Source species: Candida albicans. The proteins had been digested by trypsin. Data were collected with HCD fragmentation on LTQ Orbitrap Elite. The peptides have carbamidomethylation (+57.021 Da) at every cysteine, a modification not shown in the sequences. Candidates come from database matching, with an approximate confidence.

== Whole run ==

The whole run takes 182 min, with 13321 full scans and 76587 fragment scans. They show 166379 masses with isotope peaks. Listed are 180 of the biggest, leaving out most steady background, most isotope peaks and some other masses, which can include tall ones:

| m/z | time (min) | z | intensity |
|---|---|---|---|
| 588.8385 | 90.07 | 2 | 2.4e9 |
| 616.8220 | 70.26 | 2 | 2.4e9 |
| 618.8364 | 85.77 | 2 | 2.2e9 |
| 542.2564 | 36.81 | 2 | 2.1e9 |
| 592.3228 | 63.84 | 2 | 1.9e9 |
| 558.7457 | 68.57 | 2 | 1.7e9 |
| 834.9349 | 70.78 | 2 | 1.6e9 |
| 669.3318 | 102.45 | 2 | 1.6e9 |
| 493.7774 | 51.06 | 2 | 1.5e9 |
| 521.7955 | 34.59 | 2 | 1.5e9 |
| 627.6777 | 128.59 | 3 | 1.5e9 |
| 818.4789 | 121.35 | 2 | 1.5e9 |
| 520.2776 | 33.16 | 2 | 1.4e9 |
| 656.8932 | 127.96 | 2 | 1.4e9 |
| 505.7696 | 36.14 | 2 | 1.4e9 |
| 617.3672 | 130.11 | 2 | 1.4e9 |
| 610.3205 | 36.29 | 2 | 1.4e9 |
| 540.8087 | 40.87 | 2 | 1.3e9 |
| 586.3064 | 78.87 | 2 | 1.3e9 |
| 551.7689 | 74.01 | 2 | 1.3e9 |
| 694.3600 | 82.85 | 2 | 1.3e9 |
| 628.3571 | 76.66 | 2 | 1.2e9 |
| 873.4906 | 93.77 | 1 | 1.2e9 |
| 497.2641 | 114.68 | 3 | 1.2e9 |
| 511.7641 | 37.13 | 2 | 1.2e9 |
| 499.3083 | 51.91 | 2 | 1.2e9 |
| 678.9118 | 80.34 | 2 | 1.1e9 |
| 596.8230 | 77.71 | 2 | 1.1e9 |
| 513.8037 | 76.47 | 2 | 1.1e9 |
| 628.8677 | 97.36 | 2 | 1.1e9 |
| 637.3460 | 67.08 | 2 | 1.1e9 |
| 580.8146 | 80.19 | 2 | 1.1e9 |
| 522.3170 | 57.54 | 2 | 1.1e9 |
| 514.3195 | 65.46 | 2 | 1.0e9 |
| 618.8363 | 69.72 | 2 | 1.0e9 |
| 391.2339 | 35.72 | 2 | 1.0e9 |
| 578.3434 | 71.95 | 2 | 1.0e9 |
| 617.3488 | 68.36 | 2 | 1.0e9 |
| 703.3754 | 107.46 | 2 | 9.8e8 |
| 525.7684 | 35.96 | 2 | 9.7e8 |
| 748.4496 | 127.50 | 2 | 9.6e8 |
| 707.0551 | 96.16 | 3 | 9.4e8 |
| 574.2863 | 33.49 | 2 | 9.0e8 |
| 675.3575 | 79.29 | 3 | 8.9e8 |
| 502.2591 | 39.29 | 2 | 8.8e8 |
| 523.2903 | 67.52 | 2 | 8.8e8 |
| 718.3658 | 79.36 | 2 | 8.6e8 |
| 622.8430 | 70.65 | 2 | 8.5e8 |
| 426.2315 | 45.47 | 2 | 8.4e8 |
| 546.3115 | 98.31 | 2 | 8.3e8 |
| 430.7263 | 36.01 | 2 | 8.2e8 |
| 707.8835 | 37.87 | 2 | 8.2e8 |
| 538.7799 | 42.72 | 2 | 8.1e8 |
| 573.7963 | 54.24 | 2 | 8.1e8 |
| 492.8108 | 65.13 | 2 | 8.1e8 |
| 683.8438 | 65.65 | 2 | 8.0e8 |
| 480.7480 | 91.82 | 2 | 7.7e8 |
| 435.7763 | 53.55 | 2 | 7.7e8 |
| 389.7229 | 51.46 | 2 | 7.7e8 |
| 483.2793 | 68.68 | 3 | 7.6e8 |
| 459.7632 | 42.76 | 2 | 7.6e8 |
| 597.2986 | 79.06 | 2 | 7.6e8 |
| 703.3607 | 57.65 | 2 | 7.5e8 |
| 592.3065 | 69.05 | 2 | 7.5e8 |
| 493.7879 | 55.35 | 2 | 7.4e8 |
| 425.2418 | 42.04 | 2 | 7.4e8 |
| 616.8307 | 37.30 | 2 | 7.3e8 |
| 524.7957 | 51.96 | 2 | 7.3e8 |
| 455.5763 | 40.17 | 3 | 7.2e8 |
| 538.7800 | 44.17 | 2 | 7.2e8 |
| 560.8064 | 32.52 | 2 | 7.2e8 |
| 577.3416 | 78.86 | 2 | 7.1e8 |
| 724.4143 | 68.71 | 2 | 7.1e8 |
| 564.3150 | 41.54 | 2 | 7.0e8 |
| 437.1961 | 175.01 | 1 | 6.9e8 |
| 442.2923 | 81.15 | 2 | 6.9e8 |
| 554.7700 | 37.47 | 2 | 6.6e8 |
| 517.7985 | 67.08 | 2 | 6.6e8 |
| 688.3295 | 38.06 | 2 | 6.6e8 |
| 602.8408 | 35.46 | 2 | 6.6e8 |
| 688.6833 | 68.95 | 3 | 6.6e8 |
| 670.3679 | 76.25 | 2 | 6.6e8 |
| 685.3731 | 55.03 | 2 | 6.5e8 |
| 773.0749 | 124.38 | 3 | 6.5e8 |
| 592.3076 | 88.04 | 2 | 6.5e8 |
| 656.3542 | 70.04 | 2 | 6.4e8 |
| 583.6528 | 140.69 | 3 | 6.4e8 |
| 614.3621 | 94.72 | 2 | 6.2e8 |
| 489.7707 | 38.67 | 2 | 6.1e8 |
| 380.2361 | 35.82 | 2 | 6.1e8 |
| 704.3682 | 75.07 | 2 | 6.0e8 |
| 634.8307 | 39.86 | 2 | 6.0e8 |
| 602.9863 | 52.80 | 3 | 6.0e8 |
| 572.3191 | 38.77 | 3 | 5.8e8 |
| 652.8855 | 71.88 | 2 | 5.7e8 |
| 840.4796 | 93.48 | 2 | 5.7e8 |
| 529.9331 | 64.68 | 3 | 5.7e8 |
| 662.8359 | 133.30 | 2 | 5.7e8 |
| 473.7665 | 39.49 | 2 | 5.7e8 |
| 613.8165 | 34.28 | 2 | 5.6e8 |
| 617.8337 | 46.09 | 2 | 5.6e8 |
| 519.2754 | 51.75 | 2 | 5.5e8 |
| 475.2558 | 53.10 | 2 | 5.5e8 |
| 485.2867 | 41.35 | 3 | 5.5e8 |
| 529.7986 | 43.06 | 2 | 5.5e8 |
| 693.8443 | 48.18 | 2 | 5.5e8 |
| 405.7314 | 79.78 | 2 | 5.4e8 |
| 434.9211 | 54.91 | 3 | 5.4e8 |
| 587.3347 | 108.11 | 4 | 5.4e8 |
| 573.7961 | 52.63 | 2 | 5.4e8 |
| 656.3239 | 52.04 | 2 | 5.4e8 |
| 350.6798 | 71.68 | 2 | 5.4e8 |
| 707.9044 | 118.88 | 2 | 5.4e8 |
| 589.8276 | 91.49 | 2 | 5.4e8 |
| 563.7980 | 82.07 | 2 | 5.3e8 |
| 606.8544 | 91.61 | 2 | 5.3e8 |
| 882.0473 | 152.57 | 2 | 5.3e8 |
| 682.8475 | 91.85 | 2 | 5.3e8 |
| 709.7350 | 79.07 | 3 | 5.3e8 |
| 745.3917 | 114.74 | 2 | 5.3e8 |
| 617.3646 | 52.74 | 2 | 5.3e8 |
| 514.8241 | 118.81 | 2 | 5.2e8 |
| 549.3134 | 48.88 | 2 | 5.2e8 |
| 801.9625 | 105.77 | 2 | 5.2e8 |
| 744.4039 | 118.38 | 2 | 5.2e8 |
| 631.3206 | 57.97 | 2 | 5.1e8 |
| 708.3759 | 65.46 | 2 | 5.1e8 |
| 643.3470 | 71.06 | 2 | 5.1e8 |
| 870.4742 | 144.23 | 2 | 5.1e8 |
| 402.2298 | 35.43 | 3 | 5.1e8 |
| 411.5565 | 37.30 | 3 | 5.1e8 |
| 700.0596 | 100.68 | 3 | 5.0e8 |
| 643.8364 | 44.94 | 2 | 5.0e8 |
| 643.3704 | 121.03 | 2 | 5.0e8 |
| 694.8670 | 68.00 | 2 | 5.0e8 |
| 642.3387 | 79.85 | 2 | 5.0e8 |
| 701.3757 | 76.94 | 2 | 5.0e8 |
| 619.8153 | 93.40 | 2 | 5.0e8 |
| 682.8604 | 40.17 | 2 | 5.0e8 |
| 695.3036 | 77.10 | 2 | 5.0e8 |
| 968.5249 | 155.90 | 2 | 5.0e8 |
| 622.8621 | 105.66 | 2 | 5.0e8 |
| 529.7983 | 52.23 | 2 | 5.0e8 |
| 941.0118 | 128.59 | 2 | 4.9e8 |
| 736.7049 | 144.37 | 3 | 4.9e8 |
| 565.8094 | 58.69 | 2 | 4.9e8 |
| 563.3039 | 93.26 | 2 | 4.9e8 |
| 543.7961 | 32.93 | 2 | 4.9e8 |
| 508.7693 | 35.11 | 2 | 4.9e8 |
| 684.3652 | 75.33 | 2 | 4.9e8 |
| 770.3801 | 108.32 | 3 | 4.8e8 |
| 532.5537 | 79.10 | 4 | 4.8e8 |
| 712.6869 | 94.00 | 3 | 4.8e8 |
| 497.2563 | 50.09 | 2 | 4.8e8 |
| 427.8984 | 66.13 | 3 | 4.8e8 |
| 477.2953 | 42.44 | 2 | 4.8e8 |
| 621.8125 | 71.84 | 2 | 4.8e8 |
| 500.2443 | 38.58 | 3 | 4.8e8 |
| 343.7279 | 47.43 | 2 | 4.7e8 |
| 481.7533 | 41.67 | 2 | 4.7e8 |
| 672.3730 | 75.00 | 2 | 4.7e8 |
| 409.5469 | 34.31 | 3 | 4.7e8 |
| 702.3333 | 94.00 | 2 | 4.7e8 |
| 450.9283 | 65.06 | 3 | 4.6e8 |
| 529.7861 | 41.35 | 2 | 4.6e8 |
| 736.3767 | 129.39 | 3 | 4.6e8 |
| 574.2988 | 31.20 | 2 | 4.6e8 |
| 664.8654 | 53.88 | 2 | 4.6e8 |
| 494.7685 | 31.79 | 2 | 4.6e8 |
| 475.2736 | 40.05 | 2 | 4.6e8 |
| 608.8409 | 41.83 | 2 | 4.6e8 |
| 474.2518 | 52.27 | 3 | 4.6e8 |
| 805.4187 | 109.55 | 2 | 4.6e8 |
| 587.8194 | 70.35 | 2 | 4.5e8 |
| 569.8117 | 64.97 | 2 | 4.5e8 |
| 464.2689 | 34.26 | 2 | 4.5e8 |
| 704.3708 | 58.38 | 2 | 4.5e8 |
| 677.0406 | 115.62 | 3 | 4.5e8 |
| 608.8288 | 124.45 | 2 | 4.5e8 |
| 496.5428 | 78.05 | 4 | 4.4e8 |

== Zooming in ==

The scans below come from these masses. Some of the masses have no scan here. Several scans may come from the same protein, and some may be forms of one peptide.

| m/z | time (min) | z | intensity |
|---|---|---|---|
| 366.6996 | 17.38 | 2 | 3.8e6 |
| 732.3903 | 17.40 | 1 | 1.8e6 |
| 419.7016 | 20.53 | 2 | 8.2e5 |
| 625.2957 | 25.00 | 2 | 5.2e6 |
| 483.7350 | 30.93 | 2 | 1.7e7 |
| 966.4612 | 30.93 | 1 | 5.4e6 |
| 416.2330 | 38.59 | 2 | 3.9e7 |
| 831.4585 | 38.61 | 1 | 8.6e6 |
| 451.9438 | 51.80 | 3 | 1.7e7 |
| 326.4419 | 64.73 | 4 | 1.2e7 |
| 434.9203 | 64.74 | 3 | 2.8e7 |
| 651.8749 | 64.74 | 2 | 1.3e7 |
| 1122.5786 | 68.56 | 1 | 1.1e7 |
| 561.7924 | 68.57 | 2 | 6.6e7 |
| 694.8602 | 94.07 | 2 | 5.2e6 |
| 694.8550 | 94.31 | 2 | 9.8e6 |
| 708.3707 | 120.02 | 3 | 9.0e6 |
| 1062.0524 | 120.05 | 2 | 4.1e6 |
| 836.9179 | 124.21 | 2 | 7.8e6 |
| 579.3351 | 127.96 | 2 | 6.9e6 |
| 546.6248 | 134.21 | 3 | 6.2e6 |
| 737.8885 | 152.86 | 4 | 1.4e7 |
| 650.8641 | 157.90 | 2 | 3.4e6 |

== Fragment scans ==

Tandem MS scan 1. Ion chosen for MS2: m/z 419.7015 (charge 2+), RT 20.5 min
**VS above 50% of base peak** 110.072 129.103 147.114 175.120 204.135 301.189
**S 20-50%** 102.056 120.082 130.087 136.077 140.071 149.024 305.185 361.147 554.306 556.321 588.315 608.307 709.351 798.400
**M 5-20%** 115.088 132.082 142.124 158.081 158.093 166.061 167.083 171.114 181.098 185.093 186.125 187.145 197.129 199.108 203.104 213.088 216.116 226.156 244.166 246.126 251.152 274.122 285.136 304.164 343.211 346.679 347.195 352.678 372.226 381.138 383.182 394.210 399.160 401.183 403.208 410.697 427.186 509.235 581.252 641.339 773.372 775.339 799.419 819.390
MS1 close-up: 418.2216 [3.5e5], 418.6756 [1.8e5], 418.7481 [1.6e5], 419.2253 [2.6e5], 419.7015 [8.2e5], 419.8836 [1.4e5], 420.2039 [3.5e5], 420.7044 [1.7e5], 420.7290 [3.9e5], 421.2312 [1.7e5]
Fragment annotation: y1 at 147.114, y2 at 204.135, y3 at 301.189, y4 at 372.226, y5 at 509.235, y6 at 608.307, y7 at 709.351, y1-H2O at 129.103, y1-NH3 at 130.087, y2-H2O at 186.125, b2-H2O at 213.088, a1 at 102.056, a2 at 203.104, p-H2O(2+) at 410.697
Putative IDs: {"ETVDAPGK with a sodium ion in place of a proton (+21.982 Da) (unlocalised)": "90%"}

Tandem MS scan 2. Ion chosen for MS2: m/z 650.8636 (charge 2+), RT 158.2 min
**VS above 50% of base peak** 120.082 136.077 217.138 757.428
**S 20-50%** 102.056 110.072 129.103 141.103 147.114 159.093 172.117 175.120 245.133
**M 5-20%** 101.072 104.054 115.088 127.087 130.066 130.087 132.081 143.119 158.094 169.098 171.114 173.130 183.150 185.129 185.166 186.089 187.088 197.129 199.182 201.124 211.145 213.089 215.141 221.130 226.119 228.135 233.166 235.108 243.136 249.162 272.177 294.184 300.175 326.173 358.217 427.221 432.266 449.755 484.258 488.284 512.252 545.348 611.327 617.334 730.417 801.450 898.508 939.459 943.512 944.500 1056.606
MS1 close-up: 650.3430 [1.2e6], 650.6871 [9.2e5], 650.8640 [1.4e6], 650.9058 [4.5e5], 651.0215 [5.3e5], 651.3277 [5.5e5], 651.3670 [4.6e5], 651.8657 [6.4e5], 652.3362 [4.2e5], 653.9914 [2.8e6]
Fragment annotation: y1 at 147.114, y3 at 432.266, y4 at 545.348, y6 at 757.428, y7 at 943.512, y8 at 1056.606, b2 at 245.133, b3 at 358.217, y1-H2O at 129.103, y1-NH3 at 130.087, a2 at 217.138, int PDL at 326.173, int LWPD at 512.252, int PDLWV at 611.327, immonium M at 104.054, immonium W at 159.093
Putative IDs: {"MILWPDLWVK": "99%"}

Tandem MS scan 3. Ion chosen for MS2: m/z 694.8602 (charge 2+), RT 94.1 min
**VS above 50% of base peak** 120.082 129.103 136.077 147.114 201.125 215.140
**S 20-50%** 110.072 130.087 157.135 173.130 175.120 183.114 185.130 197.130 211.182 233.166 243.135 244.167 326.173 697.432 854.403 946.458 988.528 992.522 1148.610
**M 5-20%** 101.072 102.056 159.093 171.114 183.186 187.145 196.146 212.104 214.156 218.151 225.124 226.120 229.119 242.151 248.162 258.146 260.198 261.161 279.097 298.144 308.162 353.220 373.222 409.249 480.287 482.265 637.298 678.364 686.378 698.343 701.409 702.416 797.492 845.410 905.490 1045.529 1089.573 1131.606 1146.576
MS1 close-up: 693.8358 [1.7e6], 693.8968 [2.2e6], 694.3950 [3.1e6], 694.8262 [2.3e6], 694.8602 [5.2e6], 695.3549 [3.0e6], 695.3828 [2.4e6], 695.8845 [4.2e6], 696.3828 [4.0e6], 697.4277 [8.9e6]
Fragment annotation: y1 at 147.114, y2 at 248.162, y4 at 482.265, y6 at 698.343, y7 at 845.410, y8 at 946.458, y9 at 1045.529, y10 at 1146.576, b2 at 243.135, y1-H2O at 129.103, y1-NH3 at 130.087, b2-H2O at 225.124, b3-H2O at 326.173, a1 at 102.056, a2 at 215.140, immonium F at 120.082, immonium Y at 136.077
Putative IDs: {"ELTVTFTDAYTK": "90%"}

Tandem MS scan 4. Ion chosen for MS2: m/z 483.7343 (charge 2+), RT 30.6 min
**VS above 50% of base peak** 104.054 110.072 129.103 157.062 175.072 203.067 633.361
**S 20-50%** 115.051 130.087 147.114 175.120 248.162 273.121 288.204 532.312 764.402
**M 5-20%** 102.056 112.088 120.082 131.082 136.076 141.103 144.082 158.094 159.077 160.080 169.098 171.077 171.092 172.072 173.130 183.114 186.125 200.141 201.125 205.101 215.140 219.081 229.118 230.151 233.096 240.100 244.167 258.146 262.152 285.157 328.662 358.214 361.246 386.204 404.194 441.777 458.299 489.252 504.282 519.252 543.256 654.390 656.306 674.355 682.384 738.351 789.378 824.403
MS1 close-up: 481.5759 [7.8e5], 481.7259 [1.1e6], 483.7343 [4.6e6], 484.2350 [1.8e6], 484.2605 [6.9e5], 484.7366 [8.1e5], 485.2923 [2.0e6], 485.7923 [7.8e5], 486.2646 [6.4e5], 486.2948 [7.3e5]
Fragment annotation: y1 at 147.114, y2 at 248.162, y3 at 361.246, y5 at 532.312, y6 at 633.361, y7 at 764.402, b2 at 203.067, y1-H2O at 129.103, y1-NH3 at 130.087, y2-H2O at 230.151, y5-NH3(2+) at 258.146, a2 at 175.072, int TGN at 273.121, int GNI at 285.157, int TGNI at 386.204, immonium M at 104.054
Putative IDs: {"SDMTGNITK": "99%"}

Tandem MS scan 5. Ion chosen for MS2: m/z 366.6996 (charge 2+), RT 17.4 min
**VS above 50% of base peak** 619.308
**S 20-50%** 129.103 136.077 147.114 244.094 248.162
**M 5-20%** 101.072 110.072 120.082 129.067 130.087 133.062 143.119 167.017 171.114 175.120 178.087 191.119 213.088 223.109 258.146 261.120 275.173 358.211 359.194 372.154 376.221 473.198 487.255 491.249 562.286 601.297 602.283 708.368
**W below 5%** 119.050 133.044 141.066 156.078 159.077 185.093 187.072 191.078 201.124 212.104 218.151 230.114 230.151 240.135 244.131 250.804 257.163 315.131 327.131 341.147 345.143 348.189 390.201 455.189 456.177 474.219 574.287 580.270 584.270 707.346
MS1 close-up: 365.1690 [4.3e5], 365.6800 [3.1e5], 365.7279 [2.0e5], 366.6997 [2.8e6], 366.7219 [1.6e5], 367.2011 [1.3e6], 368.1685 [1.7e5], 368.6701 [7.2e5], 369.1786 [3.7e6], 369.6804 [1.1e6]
Fragment annotation: y1 at 147.114, y2 at 248.162, y3 at 376.221, y4 at 491.249, y5 at 562.286, y6 at 619.308, b2 at 171.114, y1-H2O at 129.103, y1-NH3 at 130.087, y2-H2O at 230.151, y3-H2O at 358.211, y3-NH3 at 359.194, y4-NH3 at 474.219, y6-H2O at 601.297, y6-NH3 at 602.283, a2 at 143.119, int GA at 129.067, int AD-CO at 159.077, int AD at 187.072, int QT-H2O at 212.104, int QT at 230.114, int DQ at 244.094, int ADQ at 315.131, int DQT-H2O at 327.131, int DQT at 345.143, int GADQ at 372.154, immonium Q at 101.072
Putative IDs: {"LGADQTK": "99%"}

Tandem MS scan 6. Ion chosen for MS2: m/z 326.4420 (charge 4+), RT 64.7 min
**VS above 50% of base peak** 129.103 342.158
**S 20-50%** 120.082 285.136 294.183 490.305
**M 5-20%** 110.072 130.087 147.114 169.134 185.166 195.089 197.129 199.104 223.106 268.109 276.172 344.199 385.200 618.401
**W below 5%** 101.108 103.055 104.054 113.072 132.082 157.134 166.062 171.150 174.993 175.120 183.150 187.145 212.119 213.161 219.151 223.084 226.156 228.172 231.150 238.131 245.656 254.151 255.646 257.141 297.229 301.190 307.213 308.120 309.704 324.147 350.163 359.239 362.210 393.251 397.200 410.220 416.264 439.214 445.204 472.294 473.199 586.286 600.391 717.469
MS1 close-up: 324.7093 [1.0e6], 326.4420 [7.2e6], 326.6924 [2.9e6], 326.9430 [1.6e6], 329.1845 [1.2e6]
Fragment annotation: y1 at 147.114, y2 at 294.183, y3 at 393.251, y3(2+) at 197.129, y4 at 490.305, y4(2+) at 245.656, y5 at 618.401, y5(2+) at 309.704, y6 at 717.469, y6(2+) at 359.239, b2 at 285.136, b3 at 342.158, b4 at 473.199, b5 at 586.286, y1-H2O at 129.103, y1-NH3 at 130.087, y2-H2O at 276.172, y4-H2O at 472.294, y5-NH3(2+) at 301.190, b3-H2O at 324.147, a2 at 257.141, a4 at 445.204, int LV-CO at 185.166, int HG at 195.089, int LV at 213.161, int KP at 226.156, int VK at 228.172, int PVF at 344.199, int HGML at 439.214, immonium K at 101.108, immonium M at 104.054, immonium H at 110.072, immonium F at 120.082
Putative IDs: {"FHGMLVKPVFK": "99%"}

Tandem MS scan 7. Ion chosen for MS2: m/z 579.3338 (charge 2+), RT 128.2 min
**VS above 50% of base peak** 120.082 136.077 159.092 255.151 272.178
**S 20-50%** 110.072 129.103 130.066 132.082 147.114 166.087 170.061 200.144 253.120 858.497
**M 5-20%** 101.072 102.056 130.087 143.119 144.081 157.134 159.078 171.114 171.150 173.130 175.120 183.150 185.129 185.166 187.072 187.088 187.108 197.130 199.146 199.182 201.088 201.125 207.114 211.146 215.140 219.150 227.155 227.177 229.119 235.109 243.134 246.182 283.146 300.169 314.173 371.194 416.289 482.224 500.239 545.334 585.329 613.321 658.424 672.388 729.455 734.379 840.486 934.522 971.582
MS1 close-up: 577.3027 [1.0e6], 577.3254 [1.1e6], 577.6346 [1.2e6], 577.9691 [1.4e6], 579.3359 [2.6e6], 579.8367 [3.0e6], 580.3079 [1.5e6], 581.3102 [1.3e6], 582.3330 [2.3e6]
Fragment annotation: y1 at 147.114, y2 at 246.182, y4 at 416.289, y5 at 545.334, y6 at 658.424, y7 at 729.455, y8 at 858.497, y9 at 971.582, b2 at 300.169, y1-H2O at 129.103, y1-NH3 at 130.087, y8-H2O at 840.486, a2 at 272.178, int LEA at 314.173, int ALEG at 371.194, immonium E at 102.056, immonium W at 159.092
Putative IDs: {"WLEALEGIVK": "99%"}

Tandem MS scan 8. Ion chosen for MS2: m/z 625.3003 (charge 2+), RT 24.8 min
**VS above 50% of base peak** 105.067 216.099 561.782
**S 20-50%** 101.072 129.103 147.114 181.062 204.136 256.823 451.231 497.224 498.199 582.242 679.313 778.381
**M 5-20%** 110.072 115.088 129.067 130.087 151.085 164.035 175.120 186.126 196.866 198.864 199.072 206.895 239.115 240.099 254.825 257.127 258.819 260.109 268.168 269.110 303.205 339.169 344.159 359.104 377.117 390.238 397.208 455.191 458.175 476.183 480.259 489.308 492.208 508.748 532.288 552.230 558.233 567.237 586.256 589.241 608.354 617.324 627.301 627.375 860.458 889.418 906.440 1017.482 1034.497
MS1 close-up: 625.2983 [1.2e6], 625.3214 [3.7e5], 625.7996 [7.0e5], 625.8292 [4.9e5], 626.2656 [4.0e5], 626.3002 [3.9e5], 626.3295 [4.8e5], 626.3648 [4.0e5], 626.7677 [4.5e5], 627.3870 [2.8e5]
Fragment annotation: y1 at 147.114, y2 at 204.136, y3 at 303.205, y4 at 390.238, y6 at 679.313, y7 at 778.381, y8 at 906.440, y9 at 1034.497, b2 at 216.099, b3 at 344.159, y1-H2O at 129.103, y1-NH3 at 130.087, y2-H2O at 186.126, y8-NH3 at 889.418, y9-NH3 at 1017.482, y9-H2O(2+) at 508.748, b2-NH3 at 199.072, b4-NH3 at 455.191, int CES-H2O at 359.104, int CES at 377.117, int VCES at 476.183, immonium Q at 101.072
Putative IDs: {"SQQQVCESVGK": "99%"}

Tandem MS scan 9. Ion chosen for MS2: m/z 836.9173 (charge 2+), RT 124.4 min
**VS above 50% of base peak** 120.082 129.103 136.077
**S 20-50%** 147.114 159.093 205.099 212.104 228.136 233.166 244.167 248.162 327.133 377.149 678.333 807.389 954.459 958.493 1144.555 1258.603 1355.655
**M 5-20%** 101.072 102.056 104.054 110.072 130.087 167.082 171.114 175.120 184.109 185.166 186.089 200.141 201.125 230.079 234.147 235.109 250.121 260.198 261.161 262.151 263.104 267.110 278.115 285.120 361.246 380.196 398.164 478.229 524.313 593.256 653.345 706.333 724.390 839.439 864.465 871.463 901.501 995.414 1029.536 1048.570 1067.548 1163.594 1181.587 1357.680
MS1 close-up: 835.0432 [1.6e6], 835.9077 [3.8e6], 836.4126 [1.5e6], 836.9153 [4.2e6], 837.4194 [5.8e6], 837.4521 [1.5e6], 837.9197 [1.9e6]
Fragment annotation: y1 at 147.114, y2 at 248.162, y3 at 361.246, y4 at 524.313, y5 at 653.345, y6 at 724.390, y7 at 871.463, y8 at 958.493, y9 at 1029.536, y10 at 1144.555, y11 at 1258.603, y12 at 1355.655, y12(2+) at 678.333, b2 at 205.099, y1-H2O at 129.103, y1-NH3 at 130.087, int PND at 327.133, immonium E at 102.056, immonium F at 120.082, immonium Y at 136.077
Putative IDs: {"FGIPNDASFAEYITK": "99%"}

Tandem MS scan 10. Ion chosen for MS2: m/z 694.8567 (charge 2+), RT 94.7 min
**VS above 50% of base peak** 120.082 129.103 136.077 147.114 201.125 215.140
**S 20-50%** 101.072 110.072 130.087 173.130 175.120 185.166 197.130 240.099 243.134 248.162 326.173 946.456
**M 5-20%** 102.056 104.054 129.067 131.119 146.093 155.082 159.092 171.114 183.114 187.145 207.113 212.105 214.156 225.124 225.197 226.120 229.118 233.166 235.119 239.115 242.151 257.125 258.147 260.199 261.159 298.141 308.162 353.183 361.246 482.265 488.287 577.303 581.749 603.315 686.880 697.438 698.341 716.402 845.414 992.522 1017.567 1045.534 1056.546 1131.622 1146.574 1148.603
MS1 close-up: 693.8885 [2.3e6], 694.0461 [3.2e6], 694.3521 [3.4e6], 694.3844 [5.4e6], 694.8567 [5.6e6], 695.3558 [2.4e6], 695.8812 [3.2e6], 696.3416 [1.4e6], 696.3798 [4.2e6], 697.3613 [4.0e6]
The same precursor as scan 3. The peaks in common include scan 3's y1, y2, y4, y6, y7, y8, y9 and y10.
Fragment annotation: y1 at 147.114, y2 at 248.162, y4 at 482.265, y6 at 698.341, y7 at 845.414, y8 at 946.456, y9 at 1045.534, y10 at 1146.574, b2 at 243.134, y1-H2O at 129.103, y1-NH3 at 130.087, b2-H2O at 225.124, b3-H2O at 326.173, a1 at 102.056, a2 at 215.140, immonium F at 120.082, immonium Y at 136.077
Putative IDs: {"ELTVTFTDAYTK": "99%"}
Probably co-isolated: QQITSIIDNLNK (2+, m/z 693.89): b2 at 257.125, y2 at 261.159, y4 at 488.287, y5 at 603.315, y6 at 716.402, y9 at 1017.567

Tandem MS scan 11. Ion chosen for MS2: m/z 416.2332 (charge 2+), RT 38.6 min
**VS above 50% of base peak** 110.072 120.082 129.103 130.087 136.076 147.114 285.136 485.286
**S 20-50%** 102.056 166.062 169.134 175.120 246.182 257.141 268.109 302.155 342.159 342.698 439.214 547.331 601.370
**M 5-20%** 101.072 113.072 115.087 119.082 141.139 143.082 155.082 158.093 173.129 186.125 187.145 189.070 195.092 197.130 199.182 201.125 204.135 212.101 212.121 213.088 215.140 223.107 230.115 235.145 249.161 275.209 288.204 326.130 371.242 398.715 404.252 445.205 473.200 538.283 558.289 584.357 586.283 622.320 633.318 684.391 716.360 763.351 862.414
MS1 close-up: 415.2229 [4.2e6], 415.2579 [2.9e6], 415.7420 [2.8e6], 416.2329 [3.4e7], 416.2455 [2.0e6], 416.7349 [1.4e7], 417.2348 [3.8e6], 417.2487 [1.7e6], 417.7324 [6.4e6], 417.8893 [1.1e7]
Compared with scan 6, this peptide measures about 471.29 Da lighter. Recurring here: that scan's b2, b3, b4, b5 and y1. Shifted by that mass: that scan's y6 to 246.182 (y2 here).
Fragment annotation: y1 at 147.114, y2 at 246.182, y5 at 547.331, y6 at 684.391, y6(2+) at 342.698, b2 at 285.136, b3 at 342.159, b4 at 473.200, b5 at 586.283, y1-H2O at 129.103, y1-NH3 at 130.087, a2 at 257.141, a4 at 445.205, a5 at 558.289, int GML at 302.155, int HGM at 326.130, int HGML at 439.214, immonium H at 110.072, immonium F at 120.082
Putative IDs: {"FHGMLVK": "99%"}

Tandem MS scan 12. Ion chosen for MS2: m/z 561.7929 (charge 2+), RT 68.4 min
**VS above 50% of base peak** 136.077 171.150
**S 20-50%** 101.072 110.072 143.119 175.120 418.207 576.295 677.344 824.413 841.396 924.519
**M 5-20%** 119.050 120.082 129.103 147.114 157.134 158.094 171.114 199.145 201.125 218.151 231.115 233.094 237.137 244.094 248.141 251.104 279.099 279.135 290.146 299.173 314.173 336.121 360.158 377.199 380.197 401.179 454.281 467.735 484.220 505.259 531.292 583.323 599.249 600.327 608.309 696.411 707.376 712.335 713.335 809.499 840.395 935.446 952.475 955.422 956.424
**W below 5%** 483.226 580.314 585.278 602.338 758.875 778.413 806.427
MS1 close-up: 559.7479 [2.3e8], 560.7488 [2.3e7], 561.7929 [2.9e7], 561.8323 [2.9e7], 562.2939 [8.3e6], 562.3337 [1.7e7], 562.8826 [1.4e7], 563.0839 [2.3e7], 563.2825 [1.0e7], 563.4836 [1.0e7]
Fragment annotation: y1 at 175.120, y3 at 377.199, y4 at 505.259, y5 at 576.295, y6 at 677.344, y7 at 824.413, y8 at 952.475, b2 at 171.114, b3 at 299.173, y1-NH3 at 158.094, y8-NH3 at 935.446, y8-H2O(2+) at 467.735, a2 at 143.119, immonium Q at 101.072, immonium F at 120.082
Putative IDs: {"GLQFTAQAMR": "99%"}
Probably co-isolated: VVDLLEHVAK (2+, m/z 561.83): y1 at 147.114, b2 at 199.145, y2 at 218.151, b3 at 314.173, y4 at 454.281, y5 at 583.323, y6 at 696.411, y8 at 924.519

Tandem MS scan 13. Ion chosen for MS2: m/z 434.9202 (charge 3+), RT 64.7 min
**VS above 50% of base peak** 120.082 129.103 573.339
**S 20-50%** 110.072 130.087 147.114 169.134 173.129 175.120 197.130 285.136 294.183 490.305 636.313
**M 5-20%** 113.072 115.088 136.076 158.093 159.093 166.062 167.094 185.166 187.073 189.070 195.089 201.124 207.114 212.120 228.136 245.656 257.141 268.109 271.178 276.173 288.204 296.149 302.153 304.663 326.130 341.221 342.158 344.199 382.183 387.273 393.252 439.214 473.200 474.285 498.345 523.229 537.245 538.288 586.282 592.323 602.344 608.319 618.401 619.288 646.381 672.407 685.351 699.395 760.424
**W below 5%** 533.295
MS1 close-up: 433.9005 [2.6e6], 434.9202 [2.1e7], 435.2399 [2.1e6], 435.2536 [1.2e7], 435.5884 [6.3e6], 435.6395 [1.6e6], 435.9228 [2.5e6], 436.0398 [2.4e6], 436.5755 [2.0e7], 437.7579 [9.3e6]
The same neutral mass as scan 6, in a different charge state and at about the same time. The peaks in common include that scan's b5, y1, y2, y3, y3(2+), y4, y4(2+) and y5.
Fragment annotation: y1 at 147.114, y2 at 294.183, y3 at 393.252, y3(2+) at 197.130, y4 at 490.305, y4(2+) at 245.656, y5 at 618.401, b2 at 285.136, b3 at 342.158, b4 at 473.200, b5 at 586.282, b6 at 685.351, y1-H2O at 129.103, y1-NH3 at 130.087, y2-H2O at 276.173, a2 at 257.141, int GML at 302.153, int HGM at 326.130, int MLV at 344.199, int HGML at 439.214, immonium H at 110.072, immonium F at 120.082
Putative IDs: {"FHGMLVKPVFK": "99%"}

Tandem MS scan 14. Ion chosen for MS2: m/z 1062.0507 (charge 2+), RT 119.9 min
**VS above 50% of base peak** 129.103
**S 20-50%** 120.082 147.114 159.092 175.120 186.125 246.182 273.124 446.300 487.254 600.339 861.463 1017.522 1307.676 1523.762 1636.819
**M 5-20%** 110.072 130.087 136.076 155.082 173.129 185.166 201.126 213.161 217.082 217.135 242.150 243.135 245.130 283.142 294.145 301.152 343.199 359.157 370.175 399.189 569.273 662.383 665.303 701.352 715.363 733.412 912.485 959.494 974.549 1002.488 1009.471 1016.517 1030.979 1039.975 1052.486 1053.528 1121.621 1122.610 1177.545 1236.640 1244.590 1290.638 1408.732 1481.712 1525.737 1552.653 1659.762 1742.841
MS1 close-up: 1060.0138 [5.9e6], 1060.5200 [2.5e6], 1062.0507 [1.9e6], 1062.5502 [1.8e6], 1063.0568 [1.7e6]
Fragment annotation: y1 at 147.114, y2 at 246.182, y4 at 446.300, y6 at 662.383, y7 at 733.412, y8 at 861.463, y9 at 974.549, y10 at 1121.621, y11 at 1236.640, y12 at 1307.676, y13 at 1408.732, y14 at 1523.762, y15 at 1636.819, b4 at 359.157, b5 at 487.254, b6 at 600.339, b7 at 715.363, b10 at 1002.488, y1-H2O at 129.103, y1-NH3 at 130.087, y12-NH3 at 1290.638, b16-H2O at 1659.762, p-NH3(2+) at 1053.528, int LV-CO at 185.166, int GK at 186.125, int LV at 213.161, int DT at 217.082, int LQ at 242.150, int DGK at 301.152, immonium F at 120.082
Putative IDs: {"VSDGKIDTADFLQASESLVK": "99%"}

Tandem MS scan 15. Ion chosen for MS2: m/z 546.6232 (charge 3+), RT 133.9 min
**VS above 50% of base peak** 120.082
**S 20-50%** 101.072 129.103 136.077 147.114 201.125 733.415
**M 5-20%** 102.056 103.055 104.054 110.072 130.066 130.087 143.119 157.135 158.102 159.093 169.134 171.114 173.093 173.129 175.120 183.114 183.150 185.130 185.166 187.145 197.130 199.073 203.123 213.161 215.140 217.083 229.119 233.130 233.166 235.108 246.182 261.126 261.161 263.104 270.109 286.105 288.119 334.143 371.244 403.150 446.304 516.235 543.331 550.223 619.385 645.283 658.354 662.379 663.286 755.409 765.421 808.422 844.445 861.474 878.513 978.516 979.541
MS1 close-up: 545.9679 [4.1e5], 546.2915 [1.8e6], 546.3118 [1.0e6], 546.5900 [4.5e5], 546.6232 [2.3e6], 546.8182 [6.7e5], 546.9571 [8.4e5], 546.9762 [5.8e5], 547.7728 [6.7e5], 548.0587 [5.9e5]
Fragment annotation: y1 at 147.114, y2 at 246.182, y4 at 446.304, y6 at 662.379, y7 at 733.415, y8 at 861.474, b2 at 229.119, b5 at 516.235, y1-H2O at 129.103, y1-NH3 at 130.087, y4-NH3(2+) at 215.140, y8-NH3 at 844.445, b6-H2O at 645.283, a2 at 201.125, int DTA-H2O at 270.109, int DTA at 288.119, int ADF at 334.143, int DTAD at 403.150, immonium Q at 101.072, immonium E at 102.056, immonium F at 120.082
Putative IDs: {"IDTADFLQASESLVK as its M+1 isotope": "99%"}

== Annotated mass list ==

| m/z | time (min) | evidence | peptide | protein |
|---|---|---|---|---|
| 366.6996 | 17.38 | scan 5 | LGADQTK | HET1 |
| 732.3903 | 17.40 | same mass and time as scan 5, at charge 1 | LGADQTK | HET1 |
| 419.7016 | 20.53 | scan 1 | ETVDAPGK with a sodium ion in place of a proton (+21.982 Da); the site is not settled | HET1 |
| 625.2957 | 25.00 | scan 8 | SQQQVCESVGK | MNN26 |
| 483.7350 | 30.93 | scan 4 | SDMTGNITK | HET1 |
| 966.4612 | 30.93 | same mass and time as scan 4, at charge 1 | SDMTGNITK | HET1 |
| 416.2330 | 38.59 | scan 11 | FHGMLVK | HET1 |
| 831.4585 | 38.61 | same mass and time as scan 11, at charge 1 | FHGMLVK | HET1 |
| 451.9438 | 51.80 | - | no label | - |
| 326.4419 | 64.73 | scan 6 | FHGMLVKPVFK | HET1 |
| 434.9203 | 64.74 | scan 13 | FHGMLVKPVFK | HET1 |
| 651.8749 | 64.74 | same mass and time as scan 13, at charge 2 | FHGMLVKPVFK | HET1 |
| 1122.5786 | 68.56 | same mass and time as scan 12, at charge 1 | GLQFTAQAMR | HET1 |
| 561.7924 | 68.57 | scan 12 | GLQFTAQAMR | HET1 |
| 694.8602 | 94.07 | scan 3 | ELTVTFTDAYTK | HET1 |
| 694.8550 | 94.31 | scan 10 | ELTVTFTDAYTK | HET1 |
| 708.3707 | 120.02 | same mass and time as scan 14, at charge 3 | VSDGKIDTADFLQASESLVK | HET1 |
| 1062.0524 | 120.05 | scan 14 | VSDGKIDTADFLQASESLVK | HET1 |
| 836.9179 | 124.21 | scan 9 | FGIPNDASFAEYITK | MNN26 |
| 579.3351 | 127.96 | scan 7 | WLEALEGIVK | HET1 |
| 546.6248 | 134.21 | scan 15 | IDTADFLQASESLVK as its M+1 isotope | HET1 |
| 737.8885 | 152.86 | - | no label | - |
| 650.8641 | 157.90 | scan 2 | MILWPDLWVK | MNN26 |

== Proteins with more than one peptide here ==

- Scans 1, 3, 4, 5, 6, 7, 10, 11, 12, 13, 14 and 15: 10 peptides of Het1p (HET1, A0A1D8PPA5). These scans cover residues 17-36, 51-59, 99-128, 133-143, 159-165 and 173-182 of its 197 residues.
- Scans 2, 8 and 9: 3 peptides of Alpha-1,2-mannosyltransferase MNN26 (MNN26, Q59R28). These scans cover residues 394-403, 424-438 and 690-700 of its 756 residues.